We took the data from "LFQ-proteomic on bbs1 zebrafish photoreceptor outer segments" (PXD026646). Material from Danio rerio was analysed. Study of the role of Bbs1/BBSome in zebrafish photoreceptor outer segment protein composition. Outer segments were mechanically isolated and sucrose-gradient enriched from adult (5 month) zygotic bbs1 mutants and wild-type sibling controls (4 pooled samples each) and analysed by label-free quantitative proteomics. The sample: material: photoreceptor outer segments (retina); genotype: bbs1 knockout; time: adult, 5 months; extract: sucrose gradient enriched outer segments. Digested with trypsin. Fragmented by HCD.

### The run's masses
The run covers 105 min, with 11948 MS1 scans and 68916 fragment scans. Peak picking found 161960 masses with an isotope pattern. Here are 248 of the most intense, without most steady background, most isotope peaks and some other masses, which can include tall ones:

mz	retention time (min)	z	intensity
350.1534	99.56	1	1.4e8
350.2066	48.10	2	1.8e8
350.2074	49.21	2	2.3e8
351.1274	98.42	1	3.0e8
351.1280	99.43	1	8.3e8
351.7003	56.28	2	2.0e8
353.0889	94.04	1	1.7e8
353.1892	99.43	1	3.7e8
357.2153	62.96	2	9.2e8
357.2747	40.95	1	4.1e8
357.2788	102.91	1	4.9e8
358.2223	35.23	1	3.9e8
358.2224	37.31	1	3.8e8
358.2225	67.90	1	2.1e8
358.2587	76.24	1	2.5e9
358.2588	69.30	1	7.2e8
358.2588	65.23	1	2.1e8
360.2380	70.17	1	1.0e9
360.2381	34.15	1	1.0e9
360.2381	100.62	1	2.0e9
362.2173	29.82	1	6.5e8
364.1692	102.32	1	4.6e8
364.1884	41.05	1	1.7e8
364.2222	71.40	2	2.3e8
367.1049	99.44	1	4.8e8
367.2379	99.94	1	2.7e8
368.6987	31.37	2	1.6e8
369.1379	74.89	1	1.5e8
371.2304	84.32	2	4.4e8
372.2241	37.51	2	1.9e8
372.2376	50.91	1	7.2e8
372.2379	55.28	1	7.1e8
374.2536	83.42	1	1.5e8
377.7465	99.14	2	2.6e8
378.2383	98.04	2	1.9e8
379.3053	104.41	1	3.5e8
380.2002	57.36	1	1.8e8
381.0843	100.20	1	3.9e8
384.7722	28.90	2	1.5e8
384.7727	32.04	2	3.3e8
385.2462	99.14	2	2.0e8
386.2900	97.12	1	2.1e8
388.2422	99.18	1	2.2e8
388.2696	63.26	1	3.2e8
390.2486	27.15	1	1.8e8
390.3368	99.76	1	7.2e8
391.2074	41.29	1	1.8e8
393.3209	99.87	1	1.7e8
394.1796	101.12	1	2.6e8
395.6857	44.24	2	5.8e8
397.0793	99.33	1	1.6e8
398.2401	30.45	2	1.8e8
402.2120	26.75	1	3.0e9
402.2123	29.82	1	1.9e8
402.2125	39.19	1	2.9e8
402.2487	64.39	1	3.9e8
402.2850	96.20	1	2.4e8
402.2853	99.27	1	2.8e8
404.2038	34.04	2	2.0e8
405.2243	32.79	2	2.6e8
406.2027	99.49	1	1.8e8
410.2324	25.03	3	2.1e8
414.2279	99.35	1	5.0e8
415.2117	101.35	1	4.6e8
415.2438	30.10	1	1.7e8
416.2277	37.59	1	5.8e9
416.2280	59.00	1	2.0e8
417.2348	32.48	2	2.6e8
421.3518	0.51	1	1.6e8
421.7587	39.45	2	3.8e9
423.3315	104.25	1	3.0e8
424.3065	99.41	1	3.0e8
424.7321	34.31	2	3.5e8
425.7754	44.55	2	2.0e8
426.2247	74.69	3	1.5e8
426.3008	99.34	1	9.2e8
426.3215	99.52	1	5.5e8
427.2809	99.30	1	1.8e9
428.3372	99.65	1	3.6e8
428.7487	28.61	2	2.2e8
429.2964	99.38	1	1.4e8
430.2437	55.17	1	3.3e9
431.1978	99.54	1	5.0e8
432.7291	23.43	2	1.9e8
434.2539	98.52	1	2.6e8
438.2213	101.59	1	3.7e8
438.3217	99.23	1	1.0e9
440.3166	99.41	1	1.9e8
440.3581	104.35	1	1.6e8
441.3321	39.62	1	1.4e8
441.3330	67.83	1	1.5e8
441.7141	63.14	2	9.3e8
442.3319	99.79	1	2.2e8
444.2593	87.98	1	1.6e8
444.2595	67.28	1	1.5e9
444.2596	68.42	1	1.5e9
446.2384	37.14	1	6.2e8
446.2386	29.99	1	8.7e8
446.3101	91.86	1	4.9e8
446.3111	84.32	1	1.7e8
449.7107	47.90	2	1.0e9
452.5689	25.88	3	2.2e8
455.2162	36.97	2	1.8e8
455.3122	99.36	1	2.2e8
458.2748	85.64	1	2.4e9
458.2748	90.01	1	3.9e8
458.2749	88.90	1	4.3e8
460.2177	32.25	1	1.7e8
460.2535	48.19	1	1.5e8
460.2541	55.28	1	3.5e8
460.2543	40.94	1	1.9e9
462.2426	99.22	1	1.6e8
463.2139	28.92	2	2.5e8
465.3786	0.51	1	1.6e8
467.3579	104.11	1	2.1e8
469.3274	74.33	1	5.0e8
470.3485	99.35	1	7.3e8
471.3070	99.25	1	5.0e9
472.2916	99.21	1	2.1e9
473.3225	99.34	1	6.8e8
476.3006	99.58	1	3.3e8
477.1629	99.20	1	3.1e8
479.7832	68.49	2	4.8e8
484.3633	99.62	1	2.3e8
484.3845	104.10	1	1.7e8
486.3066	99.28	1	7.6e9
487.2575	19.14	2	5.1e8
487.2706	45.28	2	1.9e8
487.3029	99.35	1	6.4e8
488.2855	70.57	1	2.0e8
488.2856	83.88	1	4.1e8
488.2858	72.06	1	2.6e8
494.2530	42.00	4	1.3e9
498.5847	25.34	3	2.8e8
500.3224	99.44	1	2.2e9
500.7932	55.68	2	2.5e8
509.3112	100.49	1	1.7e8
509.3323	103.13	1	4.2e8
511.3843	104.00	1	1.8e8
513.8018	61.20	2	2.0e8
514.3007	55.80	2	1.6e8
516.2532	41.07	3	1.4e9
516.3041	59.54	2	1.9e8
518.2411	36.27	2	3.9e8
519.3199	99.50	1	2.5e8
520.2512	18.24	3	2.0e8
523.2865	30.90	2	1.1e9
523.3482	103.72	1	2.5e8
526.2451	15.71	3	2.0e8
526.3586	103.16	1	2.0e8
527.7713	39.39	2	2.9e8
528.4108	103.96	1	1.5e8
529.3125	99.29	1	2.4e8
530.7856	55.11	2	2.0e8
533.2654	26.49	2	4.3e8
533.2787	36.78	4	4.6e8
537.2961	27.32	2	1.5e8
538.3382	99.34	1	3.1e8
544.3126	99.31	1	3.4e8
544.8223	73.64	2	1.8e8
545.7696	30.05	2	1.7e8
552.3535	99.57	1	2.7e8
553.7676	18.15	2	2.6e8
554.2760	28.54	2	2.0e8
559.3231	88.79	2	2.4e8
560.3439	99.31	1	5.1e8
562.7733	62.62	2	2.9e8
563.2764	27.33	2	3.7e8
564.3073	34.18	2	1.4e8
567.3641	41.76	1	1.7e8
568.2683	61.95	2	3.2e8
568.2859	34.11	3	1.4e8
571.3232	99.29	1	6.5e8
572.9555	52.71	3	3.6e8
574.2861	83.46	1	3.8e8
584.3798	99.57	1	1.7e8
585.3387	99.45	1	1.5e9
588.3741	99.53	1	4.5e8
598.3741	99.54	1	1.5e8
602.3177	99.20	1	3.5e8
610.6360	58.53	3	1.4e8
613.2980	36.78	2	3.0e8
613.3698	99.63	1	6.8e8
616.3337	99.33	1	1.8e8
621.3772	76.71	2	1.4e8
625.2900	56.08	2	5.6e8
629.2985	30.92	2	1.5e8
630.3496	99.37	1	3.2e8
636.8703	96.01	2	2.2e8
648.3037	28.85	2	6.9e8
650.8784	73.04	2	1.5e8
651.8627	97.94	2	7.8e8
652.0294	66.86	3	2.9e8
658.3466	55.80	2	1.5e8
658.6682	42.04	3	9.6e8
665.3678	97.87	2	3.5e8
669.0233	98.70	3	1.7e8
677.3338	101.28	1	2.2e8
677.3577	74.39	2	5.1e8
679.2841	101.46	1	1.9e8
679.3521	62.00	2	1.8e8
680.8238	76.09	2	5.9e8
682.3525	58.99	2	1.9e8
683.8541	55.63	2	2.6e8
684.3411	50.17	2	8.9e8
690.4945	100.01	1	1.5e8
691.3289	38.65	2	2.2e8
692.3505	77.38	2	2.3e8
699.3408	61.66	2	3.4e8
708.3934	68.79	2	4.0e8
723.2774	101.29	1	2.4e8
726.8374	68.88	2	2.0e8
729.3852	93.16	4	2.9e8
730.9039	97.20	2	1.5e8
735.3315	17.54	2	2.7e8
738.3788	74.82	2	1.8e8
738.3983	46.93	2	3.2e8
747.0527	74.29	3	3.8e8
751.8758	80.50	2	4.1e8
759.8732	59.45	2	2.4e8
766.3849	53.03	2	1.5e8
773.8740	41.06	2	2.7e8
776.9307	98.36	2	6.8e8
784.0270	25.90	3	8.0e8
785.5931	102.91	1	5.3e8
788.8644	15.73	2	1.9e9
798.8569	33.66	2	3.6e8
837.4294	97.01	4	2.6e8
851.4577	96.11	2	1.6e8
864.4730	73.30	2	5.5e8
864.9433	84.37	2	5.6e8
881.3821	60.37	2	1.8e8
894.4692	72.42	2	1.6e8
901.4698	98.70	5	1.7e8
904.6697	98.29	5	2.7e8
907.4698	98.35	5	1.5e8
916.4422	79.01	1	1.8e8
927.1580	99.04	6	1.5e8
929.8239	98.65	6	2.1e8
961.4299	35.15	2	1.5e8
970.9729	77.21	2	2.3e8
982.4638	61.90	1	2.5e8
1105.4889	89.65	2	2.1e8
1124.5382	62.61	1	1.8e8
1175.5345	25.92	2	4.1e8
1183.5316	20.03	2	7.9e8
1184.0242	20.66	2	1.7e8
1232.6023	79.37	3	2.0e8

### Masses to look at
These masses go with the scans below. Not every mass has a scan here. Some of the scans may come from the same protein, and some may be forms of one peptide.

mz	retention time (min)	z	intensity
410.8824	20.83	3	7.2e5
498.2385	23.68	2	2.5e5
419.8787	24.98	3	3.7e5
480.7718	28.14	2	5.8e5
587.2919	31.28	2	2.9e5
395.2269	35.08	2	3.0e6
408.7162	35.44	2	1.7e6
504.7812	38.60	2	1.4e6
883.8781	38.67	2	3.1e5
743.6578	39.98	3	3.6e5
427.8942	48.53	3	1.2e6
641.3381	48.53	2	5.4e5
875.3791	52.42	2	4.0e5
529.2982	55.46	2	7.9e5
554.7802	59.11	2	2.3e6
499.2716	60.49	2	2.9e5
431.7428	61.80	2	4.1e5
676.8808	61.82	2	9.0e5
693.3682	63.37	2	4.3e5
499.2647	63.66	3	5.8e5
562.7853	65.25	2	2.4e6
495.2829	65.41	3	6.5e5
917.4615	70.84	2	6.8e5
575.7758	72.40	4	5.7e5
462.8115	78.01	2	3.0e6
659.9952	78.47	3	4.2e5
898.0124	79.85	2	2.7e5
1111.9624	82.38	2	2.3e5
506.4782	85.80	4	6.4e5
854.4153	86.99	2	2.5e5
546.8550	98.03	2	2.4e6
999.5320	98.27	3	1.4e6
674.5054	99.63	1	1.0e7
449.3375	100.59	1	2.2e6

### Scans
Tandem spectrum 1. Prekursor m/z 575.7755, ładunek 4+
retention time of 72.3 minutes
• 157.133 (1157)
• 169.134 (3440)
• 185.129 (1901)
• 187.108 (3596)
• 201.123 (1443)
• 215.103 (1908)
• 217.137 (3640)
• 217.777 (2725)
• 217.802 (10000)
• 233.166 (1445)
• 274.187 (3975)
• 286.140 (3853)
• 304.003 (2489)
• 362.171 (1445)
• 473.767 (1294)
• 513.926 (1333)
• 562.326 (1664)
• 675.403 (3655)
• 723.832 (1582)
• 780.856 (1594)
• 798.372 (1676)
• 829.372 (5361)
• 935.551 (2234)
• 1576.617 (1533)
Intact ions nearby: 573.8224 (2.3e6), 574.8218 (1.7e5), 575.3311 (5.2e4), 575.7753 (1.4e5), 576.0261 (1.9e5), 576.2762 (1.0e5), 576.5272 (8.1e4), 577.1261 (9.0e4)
Proposed peptide: no confident match

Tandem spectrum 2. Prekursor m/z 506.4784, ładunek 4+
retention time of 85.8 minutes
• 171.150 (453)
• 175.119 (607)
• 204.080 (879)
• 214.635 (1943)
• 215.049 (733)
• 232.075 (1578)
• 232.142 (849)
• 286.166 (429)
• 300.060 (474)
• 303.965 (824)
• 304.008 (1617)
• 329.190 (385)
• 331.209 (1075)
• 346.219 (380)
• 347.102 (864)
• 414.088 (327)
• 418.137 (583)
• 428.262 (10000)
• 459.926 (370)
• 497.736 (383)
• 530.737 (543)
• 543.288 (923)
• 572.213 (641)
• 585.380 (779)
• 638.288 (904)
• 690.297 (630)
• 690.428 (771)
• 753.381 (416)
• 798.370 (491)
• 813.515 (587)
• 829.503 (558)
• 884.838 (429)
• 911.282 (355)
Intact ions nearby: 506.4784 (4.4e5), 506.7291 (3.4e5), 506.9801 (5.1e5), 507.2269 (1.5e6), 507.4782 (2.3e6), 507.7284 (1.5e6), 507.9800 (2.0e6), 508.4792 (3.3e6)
Proposed peptide: unassigned

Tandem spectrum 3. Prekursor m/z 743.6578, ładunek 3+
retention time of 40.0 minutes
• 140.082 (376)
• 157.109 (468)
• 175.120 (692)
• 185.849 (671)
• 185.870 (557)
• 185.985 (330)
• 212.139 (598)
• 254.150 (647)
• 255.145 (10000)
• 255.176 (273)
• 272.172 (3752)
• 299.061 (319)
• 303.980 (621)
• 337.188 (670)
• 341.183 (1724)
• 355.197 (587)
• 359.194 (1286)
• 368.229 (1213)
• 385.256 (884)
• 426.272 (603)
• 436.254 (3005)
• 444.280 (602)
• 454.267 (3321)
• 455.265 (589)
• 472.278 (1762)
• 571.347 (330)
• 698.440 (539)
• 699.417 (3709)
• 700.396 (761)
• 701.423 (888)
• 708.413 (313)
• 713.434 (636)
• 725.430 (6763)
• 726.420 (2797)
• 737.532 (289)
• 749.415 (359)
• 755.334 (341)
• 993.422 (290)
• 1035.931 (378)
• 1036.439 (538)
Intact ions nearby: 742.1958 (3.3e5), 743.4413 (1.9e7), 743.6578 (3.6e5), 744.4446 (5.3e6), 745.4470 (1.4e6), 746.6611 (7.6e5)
Proposed peptide: not identified

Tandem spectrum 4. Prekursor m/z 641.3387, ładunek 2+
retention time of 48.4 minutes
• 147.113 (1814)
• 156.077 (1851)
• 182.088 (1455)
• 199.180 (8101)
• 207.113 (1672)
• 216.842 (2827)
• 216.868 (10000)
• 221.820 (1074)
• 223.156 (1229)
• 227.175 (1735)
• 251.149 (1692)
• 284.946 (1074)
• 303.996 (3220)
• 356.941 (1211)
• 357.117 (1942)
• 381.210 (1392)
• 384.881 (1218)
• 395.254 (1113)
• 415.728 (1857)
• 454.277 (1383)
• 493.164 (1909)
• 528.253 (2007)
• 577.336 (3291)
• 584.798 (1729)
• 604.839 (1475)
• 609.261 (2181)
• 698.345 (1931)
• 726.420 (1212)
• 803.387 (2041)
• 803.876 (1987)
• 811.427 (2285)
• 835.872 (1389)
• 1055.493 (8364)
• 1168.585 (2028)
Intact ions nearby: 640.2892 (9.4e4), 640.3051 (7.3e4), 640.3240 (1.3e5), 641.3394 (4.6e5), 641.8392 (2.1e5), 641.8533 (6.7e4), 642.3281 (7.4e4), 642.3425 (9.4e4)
Proposed peptide: ILDEIDEHGIK, secure, 99%
Fragment ions: 147.11 [y1] | 199.18 [a2] | 227.18 [b2] | 454.28 [y4] | 528.25 [y9^2] | 584.80 [y10^2] | 698.35 [y6] | 811.43 [y7] | 1055.49 [y9] | 1168.59 [y10]

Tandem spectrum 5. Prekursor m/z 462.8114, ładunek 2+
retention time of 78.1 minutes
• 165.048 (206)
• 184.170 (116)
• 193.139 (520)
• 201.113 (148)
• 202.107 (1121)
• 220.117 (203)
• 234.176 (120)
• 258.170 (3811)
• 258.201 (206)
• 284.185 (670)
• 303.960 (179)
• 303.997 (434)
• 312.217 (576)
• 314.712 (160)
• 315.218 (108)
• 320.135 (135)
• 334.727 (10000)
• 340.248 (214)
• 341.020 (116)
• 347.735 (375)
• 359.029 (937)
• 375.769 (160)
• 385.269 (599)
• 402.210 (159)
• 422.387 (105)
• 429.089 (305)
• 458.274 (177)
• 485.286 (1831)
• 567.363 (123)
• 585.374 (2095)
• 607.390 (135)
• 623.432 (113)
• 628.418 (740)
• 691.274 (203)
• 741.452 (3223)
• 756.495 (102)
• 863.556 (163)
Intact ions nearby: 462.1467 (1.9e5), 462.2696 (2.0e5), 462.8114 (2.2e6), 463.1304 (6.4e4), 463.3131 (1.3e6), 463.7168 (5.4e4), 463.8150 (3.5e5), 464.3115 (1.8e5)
Proposed peptide: unidentified

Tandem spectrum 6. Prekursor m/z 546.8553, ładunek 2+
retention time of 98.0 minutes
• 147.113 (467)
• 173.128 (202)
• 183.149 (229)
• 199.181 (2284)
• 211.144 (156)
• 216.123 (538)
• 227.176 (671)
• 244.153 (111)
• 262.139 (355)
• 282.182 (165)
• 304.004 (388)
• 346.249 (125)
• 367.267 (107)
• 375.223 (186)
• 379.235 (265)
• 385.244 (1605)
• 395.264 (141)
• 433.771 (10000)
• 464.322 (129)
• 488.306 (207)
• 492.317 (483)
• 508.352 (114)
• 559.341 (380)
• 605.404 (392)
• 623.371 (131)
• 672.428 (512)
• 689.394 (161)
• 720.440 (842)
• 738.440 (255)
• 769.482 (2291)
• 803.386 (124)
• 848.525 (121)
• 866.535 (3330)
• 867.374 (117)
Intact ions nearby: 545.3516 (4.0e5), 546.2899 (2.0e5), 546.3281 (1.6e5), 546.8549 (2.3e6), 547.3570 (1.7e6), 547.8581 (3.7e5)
Proposed peptide: LLPPLAILDK, secure, 99%
Fragment ions: 147.11 [y1] | 183.15 [LP-CO internal] | 199.18 [a2] | 211.14 [LP internal] | 227.18 [b2] | 262.14 [y2] | 282.18 [PLA internal] | 375.22 [y3] | 379.24 [PPLA internal] | 385.24 [y7^2] | 395.26 [PLAI internal] | 433.77 [y8^2] | 488.31 [y4] | 492.32 [PPLAI internal] | 508.35 [PLAIL internal] | 559.34 [y5] | 605.40 [b6] | 672.43 [y6] | 769.48 [y7] | 848.53 [y8-H2O] | 866.54 [y8]

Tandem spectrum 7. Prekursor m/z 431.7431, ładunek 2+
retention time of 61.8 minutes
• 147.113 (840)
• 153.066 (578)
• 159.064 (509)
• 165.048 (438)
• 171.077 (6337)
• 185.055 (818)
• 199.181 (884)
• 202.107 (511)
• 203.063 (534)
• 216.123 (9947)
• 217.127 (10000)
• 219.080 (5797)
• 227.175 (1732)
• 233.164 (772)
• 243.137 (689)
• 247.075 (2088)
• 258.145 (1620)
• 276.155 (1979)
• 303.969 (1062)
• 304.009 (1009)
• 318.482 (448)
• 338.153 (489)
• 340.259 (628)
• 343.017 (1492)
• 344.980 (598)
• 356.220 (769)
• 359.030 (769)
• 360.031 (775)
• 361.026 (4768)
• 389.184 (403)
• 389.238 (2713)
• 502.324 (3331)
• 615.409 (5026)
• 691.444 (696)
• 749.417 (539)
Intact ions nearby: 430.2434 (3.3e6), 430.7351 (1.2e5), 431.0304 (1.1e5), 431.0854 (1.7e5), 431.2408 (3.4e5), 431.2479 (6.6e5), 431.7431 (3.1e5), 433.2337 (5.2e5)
Proposed peptide: DMILLEK at M+1, secure, 98%
Fragment ions: 147.11 [y1] | 219.08 [a2] | 247.08 [b2] | 258.15 [y2-H2O] | 276.16 [y2] | 340.26 [ILL internal] | 356.22 [LLE internal] | 389.24 [y3] | 502.32 [y4] | 615.41 [y5]

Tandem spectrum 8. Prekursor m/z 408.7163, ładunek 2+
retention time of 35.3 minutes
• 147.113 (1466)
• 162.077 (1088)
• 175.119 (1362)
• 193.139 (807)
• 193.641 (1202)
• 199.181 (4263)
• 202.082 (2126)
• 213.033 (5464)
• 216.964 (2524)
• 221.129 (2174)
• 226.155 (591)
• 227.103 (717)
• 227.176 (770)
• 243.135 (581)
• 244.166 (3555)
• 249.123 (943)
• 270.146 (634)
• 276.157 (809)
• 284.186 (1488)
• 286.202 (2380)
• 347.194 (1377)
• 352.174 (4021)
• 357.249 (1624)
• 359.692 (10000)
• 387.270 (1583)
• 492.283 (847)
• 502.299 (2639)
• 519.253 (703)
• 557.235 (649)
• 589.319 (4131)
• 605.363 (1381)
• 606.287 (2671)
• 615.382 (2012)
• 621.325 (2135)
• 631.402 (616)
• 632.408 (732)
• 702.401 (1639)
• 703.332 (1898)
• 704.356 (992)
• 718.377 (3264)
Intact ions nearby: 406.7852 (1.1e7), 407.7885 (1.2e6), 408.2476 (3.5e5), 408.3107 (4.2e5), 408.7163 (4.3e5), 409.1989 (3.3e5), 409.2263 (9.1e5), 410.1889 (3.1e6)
Proposed peptide: LPSGWEK, probable, 90%
Fragment ions: 147.11 [y1] | 276.16 [y2] | 352.17 [y6^2] | 519.25 [y4] | 606.29 [y5] | 703.33 [y6]

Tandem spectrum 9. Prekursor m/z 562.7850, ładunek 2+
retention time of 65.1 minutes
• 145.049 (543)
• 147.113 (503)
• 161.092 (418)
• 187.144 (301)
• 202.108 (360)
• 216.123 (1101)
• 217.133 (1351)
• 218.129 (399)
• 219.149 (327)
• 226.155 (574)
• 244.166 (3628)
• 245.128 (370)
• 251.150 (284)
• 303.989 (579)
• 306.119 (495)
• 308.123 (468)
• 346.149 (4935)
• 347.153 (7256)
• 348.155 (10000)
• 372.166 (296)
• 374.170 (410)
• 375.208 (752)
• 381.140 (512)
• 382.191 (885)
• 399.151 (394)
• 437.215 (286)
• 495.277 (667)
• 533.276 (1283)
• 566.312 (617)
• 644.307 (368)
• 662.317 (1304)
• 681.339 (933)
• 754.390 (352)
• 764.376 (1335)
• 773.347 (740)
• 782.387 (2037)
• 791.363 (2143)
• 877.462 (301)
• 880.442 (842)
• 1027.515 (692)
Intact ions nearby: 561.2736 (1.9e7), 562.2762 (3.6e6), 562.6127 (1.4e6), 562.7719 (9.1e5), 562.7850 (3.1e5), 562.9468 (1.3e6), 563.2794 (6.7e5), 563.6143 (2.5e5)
Proposed peptide: PFEDASFALK, uncertain, 45%
Fragment ions: 147.11 [y1] | 217.13 [a2] | 245.13 [b2] | 374.17 [b3] | 880.44 [y8] | 1027.52 [y9]

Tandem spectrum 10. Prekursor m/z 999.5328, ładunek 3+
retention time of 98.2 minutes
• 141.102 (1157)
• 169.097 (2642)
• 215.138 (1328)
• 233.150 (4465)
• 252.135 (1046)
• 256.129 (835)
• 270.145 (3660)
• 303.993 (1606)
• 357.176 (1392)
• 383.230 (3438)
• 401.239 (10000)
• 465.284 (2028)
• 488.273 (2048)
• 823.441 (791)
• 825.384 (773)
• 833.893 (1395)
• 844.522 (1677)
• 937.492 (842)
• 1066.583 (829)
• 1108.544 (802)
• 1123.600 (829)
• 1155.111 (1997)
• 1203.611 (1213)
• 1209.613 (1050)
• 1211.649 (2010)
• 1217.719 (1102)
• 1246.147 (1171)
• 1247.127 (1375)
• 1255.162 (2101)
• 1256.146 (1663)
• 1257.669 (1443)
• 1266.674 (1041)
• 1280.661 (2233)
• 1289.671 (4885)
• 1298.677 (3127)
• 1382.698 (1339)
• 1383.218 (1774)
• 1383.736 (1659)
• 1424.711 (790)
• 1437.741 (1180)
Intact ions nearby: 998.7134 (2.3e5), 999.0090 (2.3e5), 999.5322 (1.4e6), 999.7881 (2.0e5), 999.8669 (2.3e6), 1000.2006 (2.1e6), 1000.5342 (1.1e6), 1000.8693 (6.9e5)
Proposed peptide: no peptide assigned

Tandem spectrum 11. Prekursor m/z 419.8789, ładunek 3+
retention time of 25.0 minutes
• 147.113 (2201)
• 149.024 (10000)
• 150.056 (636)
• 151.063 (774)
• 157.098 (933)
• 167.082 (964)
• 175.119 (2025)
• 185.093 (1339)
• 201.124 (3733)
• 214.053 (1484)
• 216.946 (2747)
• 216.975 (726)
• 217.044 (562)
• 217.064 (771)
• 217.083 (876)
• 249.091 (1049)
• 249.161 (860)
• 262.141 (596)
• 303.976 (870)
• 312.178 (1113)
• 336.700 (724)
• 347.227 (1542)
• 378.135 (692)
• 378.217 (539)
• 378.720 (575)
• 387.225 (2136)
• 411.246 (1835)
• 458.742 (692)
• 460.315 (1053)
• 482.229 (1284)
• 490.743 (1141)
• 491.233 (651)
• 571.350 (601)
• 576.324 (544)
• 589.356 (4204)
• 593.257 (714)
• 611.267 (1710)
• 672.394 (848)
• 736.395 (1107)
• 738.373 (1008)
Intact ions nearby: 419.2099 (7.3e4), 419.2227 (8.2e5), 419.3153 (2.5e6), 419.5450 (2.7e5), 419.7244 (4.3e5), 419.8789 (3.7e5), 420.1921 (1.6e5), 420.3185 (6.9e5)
Proposed peptide: YLHDM[+15.9949]GIVHR at M+1, uncertain, 60%
Fragment ions: 175.12 [y1] | 249.16 [a2] | 312.18 [y2] | 411.25 [y3] | 458.74 [y8-CH4SO^2] | 482.23 [y8-NH3^2] | 490.74 [y8^2]

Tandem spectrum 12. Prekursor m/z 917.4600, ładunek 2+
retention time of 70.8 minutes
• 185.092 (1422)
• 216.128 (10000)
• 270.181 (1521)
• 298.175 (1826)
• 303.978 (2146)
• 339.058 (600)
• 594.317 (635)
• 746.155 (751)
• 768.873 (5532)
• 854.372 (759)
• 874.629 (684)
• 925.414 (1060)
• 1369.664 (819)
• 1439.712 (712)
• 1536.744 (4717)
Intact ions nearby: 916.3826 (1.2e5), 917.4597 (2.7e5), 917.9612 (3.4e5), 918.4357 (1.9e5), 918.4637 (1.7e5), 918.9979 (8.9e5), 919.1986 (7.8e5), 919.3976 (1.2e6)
Proposed peptide: [+42.0106]-AAIPASGSLVATHDYYR, probable, 90%
Fragment ions: 185.09 [b2] | 270.18 [a3] | 298.18 [b3] | 768.87 [y14^2] | 854.37 [y6] | 925.41 [y7] | 1536.74 [y14]

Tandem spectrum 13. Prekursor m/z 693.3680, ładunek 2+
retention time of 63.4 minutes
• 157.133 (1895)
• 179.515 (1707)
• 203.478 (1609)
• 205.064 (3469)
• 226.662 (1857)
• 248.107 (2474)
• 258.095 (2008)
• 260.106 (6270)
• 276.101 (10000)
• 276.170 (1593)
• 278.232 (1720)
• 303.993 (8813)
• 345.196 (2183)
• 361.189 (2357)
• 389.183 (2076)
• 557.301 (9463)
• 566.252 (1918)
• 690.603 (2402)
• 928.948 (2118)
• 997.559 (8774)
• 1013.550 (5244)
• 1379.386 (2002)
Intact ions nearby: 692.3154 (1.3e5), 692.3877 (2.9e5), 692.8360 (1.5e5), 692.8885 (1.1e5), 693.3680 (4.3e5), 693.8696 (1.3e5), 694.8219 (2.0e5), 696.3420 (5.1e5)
Proposed peptide: M[+15.9949]GAIPVMIPAQNK, probable, 90%
Fragment ions: 205.06 [b2] | 248.11 [a3] | 258.10 [b3-H2O] | 276.10 [b3] | 361.19 [a4] | 389.18 [b4] | 557.30 [y5] | 997.56 [y9]

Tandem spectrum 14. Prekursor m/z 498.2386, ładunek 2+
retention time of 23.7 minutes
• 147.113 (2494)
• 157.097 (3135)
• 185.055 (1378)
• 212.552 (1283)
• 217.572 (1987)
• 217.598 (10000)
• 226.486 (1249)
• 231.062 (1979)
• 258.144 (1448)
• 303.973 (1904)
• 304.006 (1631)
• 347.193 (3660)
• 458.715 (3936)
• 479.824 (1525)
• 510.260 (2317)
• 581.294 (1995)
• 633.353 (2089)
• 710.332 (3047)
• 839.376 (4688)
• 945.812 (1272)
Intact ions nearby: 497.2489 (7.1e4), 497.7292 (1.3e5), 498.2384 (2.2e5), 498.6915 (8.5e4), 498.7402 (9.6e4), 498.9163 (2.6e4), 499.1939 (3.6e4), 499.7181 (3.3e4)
Proposed peptide: GVEEAYAEK, secure, 99%
Fragment ions: 147.11 [y1] | 157.10 [b2] | 258.14 [a3] | 347.19 [y3] | 510.26 [y4] | 581.29 [y5] | 710.33 [y6] | 839.38 [y7]

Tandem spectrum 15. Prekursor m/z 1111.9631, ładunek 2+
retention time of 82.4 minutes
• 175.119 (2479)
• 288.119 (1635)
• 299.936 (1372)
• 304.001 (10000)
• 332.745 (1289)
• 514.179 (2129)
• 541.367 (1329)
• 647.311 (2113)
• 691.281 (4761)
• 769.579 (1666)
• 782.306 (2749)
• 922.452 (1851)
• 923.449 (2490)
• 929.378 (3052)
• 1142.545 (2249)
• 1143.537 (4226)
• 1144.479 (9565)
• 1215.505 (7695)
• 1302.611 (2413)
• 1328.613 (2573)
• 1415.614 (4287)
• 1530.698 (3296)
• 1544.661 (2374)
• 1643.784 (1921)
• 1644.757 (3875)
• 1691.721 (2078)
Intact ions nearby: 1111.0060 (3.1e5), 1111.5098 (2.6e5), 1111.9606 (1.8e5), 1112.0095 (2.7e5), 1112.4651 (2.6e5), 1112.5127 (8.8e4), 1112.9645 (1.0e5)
Proposed peptide: SGEEEFESLASQFSDC[+57.0215]SSAR, probable, 90%
Fragment ions: 175.12 [y1] | 514.18 [b5-H2O] | 782.31 [y7] | 929.38 [y8] | 1144.48 [y10] | 1215.51 [y11] | 1415.61 [y13] | 1544.66 [y14] | 1691.72 [y15]

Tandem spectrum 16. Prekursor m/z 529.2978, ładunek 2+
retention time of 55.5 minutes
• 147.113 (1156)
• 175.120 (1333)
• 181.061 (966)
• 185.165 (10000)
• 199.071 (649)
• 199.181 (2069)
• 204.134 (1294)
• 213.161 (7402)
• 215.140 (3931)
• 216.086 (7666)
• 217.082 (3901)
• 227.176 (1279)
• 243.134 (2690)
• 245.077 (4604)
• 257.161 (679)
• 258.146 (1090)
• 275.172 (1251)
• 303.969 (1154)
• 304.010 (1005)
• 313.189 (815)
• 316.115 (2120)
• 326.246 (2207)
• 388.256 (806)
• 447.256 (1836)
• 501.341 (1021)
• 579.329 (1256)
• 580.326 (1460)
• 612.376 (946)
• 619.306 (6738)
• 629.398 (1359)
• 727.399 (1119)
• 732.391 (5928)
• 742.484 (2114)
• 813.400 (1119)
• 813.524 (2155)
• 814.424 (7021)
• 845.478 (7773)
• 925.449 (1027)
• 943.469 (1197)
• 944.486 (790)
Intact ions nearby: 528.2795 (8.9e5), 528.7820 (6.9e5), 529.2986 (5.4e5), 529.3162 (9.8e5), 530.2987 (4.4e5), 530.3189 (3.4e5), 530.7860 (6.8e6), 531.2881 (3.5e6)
Proposed peptide: DEALQLIQK, secure, 99%
Fragment ions: 147.11 [y1] | 217.08 [a2] | 245.08 [b2] | 257.16 [y2-H2O] | 258.15 [y2-NH3] | 275.17 [y2] | 313.19 [ALQ internal] | 316.12 [b3] | 388.26 [y3] | 501.34 [y4] | 612.38 [y5-NH3] | 629.40 [y5] | 742.48 [y6] | 813.52 [y7]

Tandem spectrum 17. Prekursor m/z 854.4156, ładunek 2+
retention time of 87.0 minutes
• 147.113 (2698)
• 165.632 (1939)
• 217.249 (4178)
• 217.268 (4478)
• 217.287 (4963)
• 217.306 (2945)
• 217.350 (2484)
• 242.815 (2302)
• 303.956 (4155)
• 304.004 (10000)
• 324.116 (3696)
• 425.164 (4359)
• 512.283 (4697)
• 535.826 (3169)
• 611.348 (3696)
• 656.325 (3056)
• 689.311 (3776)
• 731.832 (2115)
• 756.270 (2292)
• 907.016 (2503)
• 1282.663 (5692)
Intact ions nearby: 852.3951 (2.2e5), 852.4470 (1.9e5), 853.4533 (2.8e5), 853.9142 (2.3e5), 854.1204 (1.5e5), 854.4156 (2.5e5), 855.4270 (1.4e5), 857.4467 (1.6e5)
Proposed peptide: unassigned

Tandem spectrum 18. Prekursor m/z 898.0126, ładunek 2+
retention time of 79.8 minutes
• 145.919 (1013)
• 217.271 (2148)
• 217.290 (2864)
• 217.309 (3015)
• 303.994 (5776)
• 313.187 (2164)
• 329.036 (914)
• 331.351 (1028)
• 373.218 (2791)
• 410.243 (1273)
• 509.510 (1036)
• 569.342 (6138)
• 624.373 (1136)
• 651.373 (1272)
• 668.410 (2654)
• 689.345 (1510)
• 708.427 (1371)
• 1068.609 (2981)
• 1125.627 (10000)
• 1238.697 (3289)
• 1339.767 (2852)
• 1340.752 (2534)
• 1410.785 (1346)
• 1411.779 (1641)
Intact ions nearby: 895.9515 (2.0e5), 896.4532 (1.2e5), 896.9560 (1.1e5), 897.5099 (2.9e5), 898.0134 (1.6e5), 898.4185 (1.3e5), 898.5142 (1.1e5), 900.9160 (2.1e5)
Proposed peptide: LAQAATLGGLTEVPVPTR at M+1, secure, 99%
Fragment ions: 313.19 [b3] | 373.22 [y3] | 569.34 [y5] | 651.37 [b7-H2O] | 668.41 [y6] | 1068.61 [y10] | 1125.63 [y11] | 1238.70 [y12] | 1339.77 [y13] | 1410.79 [y14] | 1411.78 [y14 13C]

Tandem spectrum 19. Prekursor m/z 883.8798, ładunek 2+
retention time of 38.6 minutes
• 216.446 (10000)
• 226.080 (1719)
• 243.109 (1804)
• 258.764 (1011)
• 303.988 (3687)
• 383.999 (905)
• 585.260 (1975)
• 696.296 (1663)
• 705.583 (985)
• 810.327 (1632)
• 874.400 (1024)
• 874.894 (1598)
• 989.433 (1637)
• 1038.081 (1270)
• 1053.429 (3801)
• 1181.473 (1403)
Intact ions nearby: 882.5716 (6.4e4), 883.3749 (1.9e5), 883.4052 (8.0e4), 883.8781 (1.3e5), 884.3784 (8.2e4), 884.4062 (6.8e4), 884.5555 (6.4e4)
Proposed peptide: NQDNLQGWNTEM[+15.9949]DGK at M+1, probable, 90%
Fragment ions: 226.08 [b2-NH3] | 243.11 [b2] | 585.26 [b5] | 696.30 [y6] | 810.33 [y7] | 989.43 [y9-CH4SO] | 1053.43 [y9] | 1181.47 [y10]

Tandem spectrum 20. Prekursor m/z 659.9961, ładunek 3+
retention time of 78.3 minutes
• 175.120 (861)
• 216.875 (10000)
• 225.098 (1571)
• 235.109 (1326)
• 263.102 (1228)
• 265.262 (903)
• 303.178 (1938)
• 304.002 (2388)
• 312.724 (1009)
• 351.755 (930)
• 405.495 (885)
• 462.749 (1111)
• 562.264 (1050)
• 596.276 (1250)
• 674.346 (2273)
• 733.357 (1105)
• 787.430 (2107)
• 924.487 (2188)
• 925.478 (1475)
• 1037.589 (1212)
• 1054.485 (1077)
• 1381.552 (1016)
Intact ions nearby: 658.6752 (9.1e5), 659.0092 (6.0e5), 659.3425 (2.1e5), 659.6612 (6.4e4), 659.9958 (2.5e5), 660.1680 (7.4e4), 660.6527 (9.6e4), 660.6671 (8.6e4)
Proposed peptide: HSTDEQELIHLIEEQR at M+1, probable, 90%
Fragment ions: 175.12 [y1] | 225.10 [b2] | 303.18 [y2] | 462.75 [y7^2] | 674.35 [y5] | 787.43 [y6] | 924.49 [y7]

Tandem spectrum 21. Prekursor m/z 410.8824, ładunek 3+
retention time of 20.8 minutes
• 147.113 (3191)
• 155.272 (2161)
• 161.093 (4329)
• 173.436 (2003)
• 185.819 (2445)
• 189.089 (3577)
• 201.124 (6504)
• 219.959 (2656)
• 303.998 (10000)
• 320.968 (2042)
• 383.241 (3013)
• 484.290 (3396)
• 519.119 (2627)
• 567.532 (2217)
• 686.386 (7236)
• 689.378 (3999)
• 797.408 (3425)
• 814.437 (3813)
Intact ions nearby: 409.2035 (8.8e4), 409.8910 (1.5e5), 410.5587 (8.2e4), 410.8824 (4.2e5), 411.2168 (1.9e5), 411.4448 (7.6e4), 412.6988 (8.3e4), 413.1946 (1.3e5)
Proposed peptide: TSDLQTTTHVK, secure, 99%
Fragment ions: 147.11 [y1] | 161.09 [a2] | 189.09 [b2] | 383.24 [y3] | 484.29 [y4] | 686.39 [y6] | 814.44 [y7]

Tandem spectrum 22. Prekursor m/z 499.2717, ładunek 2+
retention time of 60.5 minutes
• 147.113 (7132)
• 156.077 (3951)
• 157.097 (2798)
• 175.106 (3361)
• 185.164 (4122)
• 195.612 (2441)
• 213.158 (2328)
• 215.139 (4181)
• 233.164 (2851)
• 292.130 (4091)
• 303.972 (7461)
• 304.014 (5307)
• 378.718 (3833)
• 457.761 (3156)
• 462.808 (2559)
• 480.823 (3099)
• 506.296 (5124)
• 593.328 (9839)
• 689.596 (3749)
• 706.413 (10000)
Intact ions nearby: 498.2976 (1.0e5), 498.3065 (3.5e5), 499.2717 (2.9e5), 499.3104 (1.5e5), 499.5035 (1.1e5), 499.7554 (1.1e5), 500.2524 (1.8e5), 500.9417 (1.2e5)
Proposed peptide: SGFLSPVYK, secure, 99%
Fragment ions: 147.11 [y1] | 292.13 [b3] | 506.30 [y4] | 593.33 [y5] | 706.41 [y6]

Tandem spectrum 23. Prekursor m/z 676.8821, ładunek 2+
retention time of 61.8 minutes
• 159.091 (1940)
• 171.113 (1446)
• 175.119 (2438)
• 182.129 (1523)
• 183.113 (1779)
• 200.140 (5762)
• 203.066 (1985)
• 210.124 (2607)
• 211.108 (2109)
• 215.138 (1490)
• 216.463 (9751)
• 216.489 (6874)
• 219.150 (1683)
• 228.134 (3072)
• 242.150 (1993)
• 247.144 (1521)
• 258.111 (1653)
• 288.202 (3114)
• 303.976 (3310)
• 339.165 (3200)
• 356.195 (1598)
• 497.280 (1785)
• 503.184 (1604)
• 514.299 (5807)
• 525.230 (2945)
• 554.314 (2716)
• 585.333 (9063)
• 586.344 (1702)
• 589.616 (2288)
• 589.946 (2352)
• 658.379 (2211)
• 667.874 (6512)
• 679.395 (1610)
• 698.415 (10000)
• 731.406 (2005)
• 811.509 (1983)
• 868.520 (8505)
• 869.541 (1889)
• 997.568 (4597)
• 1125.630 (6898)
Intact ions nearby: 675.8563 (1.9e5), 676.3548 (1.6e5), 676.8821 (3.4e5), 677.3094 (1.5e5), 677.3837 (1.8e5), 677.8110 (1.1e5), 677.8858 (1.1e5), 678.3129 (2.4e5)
Proposed peptide: QVQEGLIAPEIR, secure, 99%
Fragment ions: 171.11 [GL internal] | 175.12 [y1] | 200.14 [a2] | 210.12 [b2-H2O] | 211.11 [b2-NH3] | 228.13 [b2] | 258.11 [QE internal] | 288.20 [y2] | 339.17 [b3-NH3] | 356.20 [b3] | 497.28 [y4-NH3] | 514.30 [y4] | 525.23 [b5-NH3] | 554.31 [y10-H2O^2] | 585.33 [y5] | 667.87 [precursor-H2O^2] | 698.42 [y6] | 811.51 [y7] | 868.52 [y8] | 997.57 [y9] | 1125.63 [y10]

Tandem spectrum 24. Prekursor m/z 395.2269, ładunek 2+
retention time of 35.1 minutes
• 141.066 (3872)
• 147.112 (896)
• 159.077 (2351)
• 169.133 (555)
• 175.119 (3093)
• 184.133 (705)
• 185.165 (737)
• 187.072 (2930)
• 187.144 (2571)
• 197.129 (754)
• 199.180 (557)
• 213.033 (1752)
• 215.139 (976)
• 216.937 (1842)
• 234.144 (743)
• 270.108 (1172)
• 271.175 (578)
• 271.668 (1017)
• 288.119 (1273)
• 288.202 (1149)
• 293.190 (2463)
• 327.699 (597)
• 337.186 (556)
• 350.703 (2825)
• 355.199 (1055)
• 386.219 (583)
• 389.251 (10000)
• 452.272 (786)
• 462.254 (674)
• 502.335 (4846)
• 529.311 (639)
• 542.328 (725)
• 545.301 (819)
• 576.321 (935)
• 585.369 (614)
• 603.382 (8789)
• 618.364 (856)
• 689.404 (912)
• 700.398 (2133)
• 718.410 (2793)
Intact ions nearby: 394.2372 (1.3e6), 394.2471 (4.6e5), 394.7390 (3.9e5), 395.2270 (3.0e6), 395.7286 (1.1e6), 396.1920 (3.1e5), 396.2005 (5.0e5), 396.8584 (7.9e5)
Proposed peptide: ADTLTLR, secure, 99%
Fragment ions: 159.08 [a2] | 175.12 [y1] | 187.07 [b2] | 187.14 [TL-CO internal] | 197.13 [TL-H2O internal] | 215.14 [TL internal] | 270.11 [b3-H2O] | 271.18 [y2-NH3] | 288.12 [b3] | 288.20 [y2] | 293.19 [y5-H2O^2] | 350.70 [y6-H2O^2] | 386.22 [precursor-H2O^2] | 389.25 [y3] | 502.34 [y4] | 585.37 [y5-H2O] | 603.38 [y5] | 700.40 [y6-H2O] | 718.41 [y6]

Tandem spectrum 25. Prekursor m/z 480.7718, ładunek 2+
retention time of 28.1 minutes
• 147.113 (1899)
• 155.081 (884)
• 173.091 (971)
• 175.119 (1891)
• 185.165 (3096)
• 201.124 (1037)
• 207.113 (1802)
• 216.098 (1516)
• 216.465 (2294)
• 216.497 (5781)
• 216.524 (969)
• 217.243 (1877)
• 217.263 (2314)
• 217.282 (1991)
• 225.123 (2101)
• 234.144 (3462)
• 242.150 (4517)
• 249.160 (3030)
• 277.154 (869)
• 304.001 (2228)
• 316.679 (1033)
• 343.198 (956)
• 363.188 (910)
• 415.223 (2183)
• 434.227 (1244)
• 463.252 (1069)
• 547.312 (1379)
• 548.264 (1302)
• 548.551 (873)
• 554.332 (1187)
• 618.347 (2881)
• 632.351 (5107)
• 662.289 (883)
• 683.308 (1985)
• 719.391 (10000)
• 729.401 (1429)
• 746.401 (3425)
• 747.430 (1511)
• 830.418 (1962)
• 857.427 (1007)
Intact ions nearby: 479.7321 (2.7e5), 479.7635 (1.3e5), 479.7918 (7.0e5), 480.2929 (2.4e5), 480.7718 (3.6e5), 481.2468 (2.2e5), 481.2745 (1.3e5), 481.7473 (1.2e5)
Proposed peptide: LQTALAESK, secure, 99%
Fragment ions: 147.11 [y1] | 225.12 [b2-NH3] | 234.14 [y2] | 242.15 [b2] | 343.20 [b3] | 363.19 [y3] | 415.22 [y8-H2O^2] | 434.23 [y4] | 547.31 [y5] | 618.35 [y6] | 719.39 [y7] | 830.42 [y8-NH3]

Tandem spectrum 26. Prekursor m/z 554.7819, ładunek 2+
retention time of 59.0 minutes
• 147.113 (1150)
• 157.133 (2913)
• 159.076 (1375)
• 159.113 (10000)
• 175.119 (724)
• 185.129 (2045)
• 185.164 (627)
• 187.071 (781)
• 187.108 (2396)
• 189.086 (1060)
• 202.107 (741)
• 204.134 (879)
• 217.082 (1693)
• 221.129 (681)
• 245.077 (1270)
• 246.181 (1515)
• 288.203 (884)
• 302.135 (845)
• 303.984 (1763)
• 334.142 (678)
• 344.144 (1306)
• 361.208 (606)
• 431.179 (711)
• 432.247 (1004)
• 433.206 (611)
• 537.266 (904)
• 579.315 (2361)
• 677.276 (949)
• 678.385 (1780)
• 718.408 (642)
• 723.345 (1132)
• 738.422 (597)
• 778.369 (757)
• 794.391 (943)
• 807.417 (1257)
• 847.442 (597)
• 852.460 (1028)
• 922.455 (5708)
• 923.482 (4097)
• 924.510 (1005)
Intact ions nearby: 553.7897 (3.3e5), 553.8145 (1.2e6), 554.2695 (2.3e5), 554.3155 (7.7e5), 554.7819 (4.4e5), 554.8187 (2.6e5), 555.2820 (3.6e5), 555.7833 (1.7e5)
Proposed peptide: SVDEVFADVK, secure, 99%
Fragment ions: 147.11 [y1] | 159.08 [AD-CO internal] | 159.11 [a2] | 187.07 [AD internal] | 187.11 [b2] | 217.08 [DE-CO internal] | 245.08 [DE internal] | 246.18 [y2] | 302.14 [b3] | 334.14 [FAD internal] | 344.14 [VDE internal] | 361.21 [y3] | 431.18 [b4] | 432.25 [y4] | 433.21 [VFAD internal] | 579.32 [y5] | 678.39 [y6] | 807.42 [y7] | 922.46 [y8]

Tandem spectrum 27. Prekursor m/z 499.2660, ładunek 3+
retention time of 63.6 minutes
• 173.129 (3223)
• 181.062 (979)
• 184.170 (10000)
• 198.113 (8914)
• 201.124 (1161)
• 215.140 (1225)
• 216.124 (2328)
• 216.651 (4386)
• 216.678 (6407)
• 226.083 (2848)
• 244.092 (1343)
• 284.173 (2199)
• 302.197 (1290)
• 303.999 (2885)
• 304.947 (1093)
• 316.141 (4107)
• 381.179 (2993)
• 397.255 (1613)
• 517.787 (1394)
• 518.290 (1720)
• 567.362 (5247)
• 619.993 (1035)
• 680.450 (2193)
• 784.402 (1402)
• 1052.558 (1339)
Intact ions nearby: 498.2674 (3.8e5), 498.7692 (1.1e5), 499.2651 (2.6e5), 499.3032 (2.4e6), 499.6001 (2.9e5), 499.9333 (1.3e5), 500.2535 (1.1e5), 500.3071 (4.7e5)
Proposed peptide: ENSIENEIAVLHK, probable, 90%
Fragment ions: 226.08 [b2-H2O] | 244.09 [b2] | 284.17 [y2] | 397.26 [y3] | 517.79 [y9-H2O^2] | 518.29 [y9-H2O^2 13C] | 567.36 [y5] | 680.45 [y6] | 1052.56 [y9]

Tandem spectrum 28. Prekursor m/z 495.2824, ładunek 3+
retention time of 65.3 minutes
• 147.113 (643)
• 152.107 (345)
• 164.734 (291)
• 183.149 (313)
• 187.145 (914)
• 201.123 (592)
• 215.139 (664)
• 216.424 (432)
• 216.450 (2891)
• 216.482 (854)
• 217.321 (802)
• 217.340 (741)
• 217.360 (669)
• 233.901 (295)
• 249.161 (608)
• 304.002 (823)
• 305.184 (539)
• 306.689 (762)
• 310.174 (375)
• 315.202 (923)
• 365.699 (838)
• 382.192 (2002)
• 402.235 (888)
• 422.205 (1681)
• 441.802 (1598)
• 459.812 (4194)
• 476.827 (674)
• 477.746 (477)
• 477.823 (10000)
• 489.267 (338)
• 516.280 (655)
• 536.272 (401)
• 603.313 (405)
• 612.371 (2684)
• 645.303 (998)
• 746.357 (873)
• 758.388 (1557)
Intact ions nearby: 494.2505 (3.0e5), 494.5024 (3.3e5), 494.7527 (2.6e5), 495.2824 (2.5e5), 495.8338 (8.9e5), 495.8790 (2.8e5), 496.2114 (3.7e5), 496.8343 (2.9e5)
Proposed peptide: LSSHGYILPLSPAK at M+1, secure, 99%
Fragment ions: 147.11 [y1] | 201.12 [b2] | 249.16 [y5-H2O^2] | 306.69 [y6^2] | 315.20 [y3] | 402.24 [y4] | 489.27 [precursor-NH3^3] | 612.37 [y6] | 645.30 [b6] | 758.39 [b7]

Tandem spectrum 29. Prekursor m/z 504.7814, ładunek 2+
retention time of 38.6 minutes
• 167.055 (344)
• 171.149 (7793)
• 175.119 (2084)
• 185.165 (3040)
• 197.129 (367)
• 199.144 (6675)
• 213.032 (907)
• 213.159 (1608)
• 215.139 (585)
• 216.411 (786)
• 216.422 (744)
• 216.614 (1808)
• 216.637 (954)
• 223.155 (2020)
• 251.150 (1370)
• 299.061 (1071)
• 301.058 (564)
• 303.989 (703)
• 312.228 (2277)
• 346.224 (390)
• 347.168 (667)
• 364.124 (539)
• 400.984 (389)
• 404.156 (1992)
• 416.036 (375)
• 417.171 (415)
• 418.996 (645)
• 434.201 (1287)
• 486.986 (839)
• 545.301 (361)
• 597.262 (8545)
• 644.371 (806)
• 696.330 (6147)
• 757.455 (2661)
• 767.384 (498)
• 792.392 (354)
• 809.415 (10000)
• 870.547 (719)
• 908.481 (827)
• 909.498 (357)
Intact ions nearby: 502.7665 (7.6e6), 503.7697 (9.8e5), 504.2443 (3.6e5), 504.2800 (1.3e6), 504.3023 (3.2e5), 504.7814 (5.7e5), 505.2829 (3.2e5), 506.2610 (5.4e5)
Proposed peptide: VVIVYSGDR at M+1, secure, 99%
Fragment ions: 171.15 [a2] | 175.12 [y1] | 185.17 [VI-CO internal] | 199.14 [b2] | 213.16 [VI internal] | 312.23 [b3] | 347.17 [y3] | 417.17 [y4-NH3] | 434.20 [y4] | 597.26 [y5] | 696.33 [y6] | 792.39 [y7-NH3] | 809.42 [y7] | 908.48 [y8]

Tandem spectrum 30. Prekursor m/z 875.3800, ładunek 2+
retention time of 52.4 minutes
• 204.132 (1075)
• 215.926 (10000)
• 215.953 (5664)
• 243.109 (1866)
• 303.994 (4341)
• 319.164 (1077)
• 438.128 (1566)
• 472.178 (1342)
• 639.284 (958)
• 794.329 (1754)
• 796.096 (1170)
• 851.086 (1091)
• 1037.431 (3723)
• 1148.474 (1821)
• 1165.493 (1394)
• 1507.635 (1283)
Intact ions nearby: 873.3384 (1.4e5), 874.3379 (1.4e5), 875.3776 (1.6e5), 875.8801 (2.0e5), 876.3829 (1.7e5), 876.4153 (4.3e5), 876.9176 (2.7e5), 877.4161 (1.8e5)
Proposed peptide: NQDNLQGWNTEMDGK, secure, 99%
Fragment ions: 204.13 [y2] | 243.11 [b2] | 319.16 [y3] | 472.18 [b4] | 794.33 [y7] | 1037.43 [y9] | 1148.47 [y10-NH3] | 1165.49 [y10] | 1507.64 [y13]

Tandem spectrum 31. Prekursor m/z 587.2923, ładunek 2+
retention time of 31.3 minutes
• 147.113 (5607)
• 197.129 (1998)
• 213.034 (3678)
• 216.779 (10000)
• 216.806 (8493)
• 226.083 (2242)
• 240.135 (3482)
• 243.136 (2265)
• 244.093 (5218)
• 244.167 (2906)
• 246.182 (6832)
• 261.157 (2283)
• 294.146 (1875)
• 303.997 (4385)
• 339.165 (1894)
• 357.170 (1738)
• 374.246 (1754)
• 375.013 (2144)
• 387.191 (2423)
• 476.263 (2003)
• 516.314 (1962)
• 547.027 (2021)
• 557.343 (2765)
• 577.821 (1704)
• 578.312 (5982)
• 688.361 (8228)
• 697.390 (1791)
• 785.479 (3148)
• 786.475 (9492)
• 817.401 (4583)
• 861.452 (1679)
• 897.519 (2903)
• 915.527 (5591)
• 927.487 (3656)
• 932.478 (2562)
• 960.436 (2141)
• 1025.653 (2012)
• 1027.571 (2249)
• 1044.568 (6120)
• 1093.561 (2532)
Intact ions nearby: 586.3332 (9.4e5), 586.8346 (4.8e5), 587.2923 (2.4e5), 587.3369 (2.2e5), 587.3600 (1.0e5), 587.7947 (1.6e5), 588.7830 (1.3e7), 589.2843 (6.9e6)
Proposed peptide: ENLEGDAALNK, secure, 99%
Fragment ions: 147.11 [y1] | 226.08 [b2-H2O] | 244.09 [b2] | 261.16 [y2] | 339.17 [b3-H2O] | 357.17 [b3] | 374.25 [y3] | 516.31 [y5] | 688.36 [y7] | 817.40 [y8]

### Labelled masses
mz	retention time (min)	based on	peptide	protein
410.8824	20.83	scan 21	TSDLQTTTHVK	sugt1
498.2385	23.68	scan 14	GVEEAYAEK	ro60
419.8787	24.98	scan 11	YLHDM[+15.9949]GIVHR at M+1 (uncertain)	camk1b, if the peptide is right
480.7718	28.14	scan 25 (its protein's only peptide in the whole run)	LQTALAESK	snap29 (rests on one peptide)
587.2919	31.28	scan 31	ENLEGDAALNK	sugt1
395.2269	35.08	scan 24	ADTLTLR	septin2
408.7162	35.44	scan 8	LPSGWEK	pin1
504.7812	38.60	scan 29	VVIVYSGDR at M+1	cxadr
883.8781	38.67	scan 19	NQDNLQGWNTEM[+15.9949]DGK at M+1	cmpk
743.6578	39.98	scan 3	unlabelled	-
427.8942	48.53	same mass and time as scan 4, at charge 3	ILDEIDEHGIK	septin2
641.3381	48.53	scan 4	ILDEIDEHGIK	septin2
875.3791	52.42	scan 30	NQDNLQGWNTEMDGK	cmpk
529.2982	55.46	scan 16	DEALQLIQK	pin1
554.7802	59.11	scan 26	SVDEVFADVK	cmpk
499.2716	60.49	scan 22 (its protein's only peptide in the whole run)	SGFLSPVYK	elfn1b (rests on one peptide)
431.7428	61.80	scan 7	DMILLEK at M+1	septin2
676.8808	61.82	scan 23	QVQEGLIAPEIR	slc4a5b
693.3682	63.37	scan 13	M[+15.9949]GAIPVMIPAQNK	cxadr
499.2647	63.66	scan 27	ENSIENEIAVLHK	camk1b
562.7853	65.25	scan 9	PFEDASFALK (only a guess)	pin1, if the peptide is right
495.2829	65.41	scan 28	LSSHGYILPLSPAK at M+1	septin2
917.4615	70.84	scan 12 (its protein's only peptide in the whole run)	[+42.0106]-AAIPASGSLVATHDYYR	ppdpfb (rests on one peptide)
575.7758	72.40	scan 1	unlabelled	-
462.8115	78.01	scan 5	unlabelled	-
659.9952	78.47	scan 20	HSTDEQELIHLIEEQR at M+1	ro60
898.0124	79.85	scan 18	LAQAATLGGLTEVPVPTR at M+1	slc4a5b
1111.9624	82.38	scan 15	SGEEEFESLASQFSDC[+57.0215]SSAR	pin1
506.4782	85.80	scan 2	unlabelled	-
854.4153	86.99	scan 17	unlabelled	-
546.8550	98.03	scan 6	LLPPLAILDK	cxadr
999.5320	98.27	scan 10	unlabelled	-
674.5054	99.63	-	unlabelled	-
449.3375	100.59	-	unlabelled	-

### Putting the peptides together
- Scans 4, 7, 24 and 28: 4 peptides of Septin (septin2, F1QQN9). These scans cover residues 188-194, 203-213, 314-327 and 337-343 of its 369 residues.
- Scans 6, 13 and 29: 3 peptides of Coxsackievirus and adenovirus receptor homolog (cxadr, Q90Y50). These scans cover residues 74-82, 187-196 and 355-367 of its 372 residues.
- Scans 8, 15 and 16: 3 peptides of Peptidyl-prolyl cis-trans isomerase (pin1, Q6PBX1). These scans cover residues 7-13, 79-87 and 94-113 of its 159 residues. Scan 9 may belong here too.
- Scans 14 and 20: 2 peptides of Zgc:123046 (ro60, Q32PV8). These scans cover residues 204-212 and 233-248 of its 534 residues.
- Scans 18 and 23: 2 peptides of Electrogenic sodium bicarbonate cotransporter 4 isoform X1 (slc4a5b, A0AC58GNP0). These scans cover residues 188-199 and 320-337 of its 1126 residues.
- Scans 19, 26 and 30: 2 peptides of UMP-CMP kinase (cmpk, Q7ZWE9). These scans cover residues 97-111 and 180-189 of its 196 residues.
- Scans 21 and 31: 2 peptides of Protein SGT1 homolog (sugt1, Q5U3E4). These scans cover residues 123-133 and 258-268 of its 322 residues.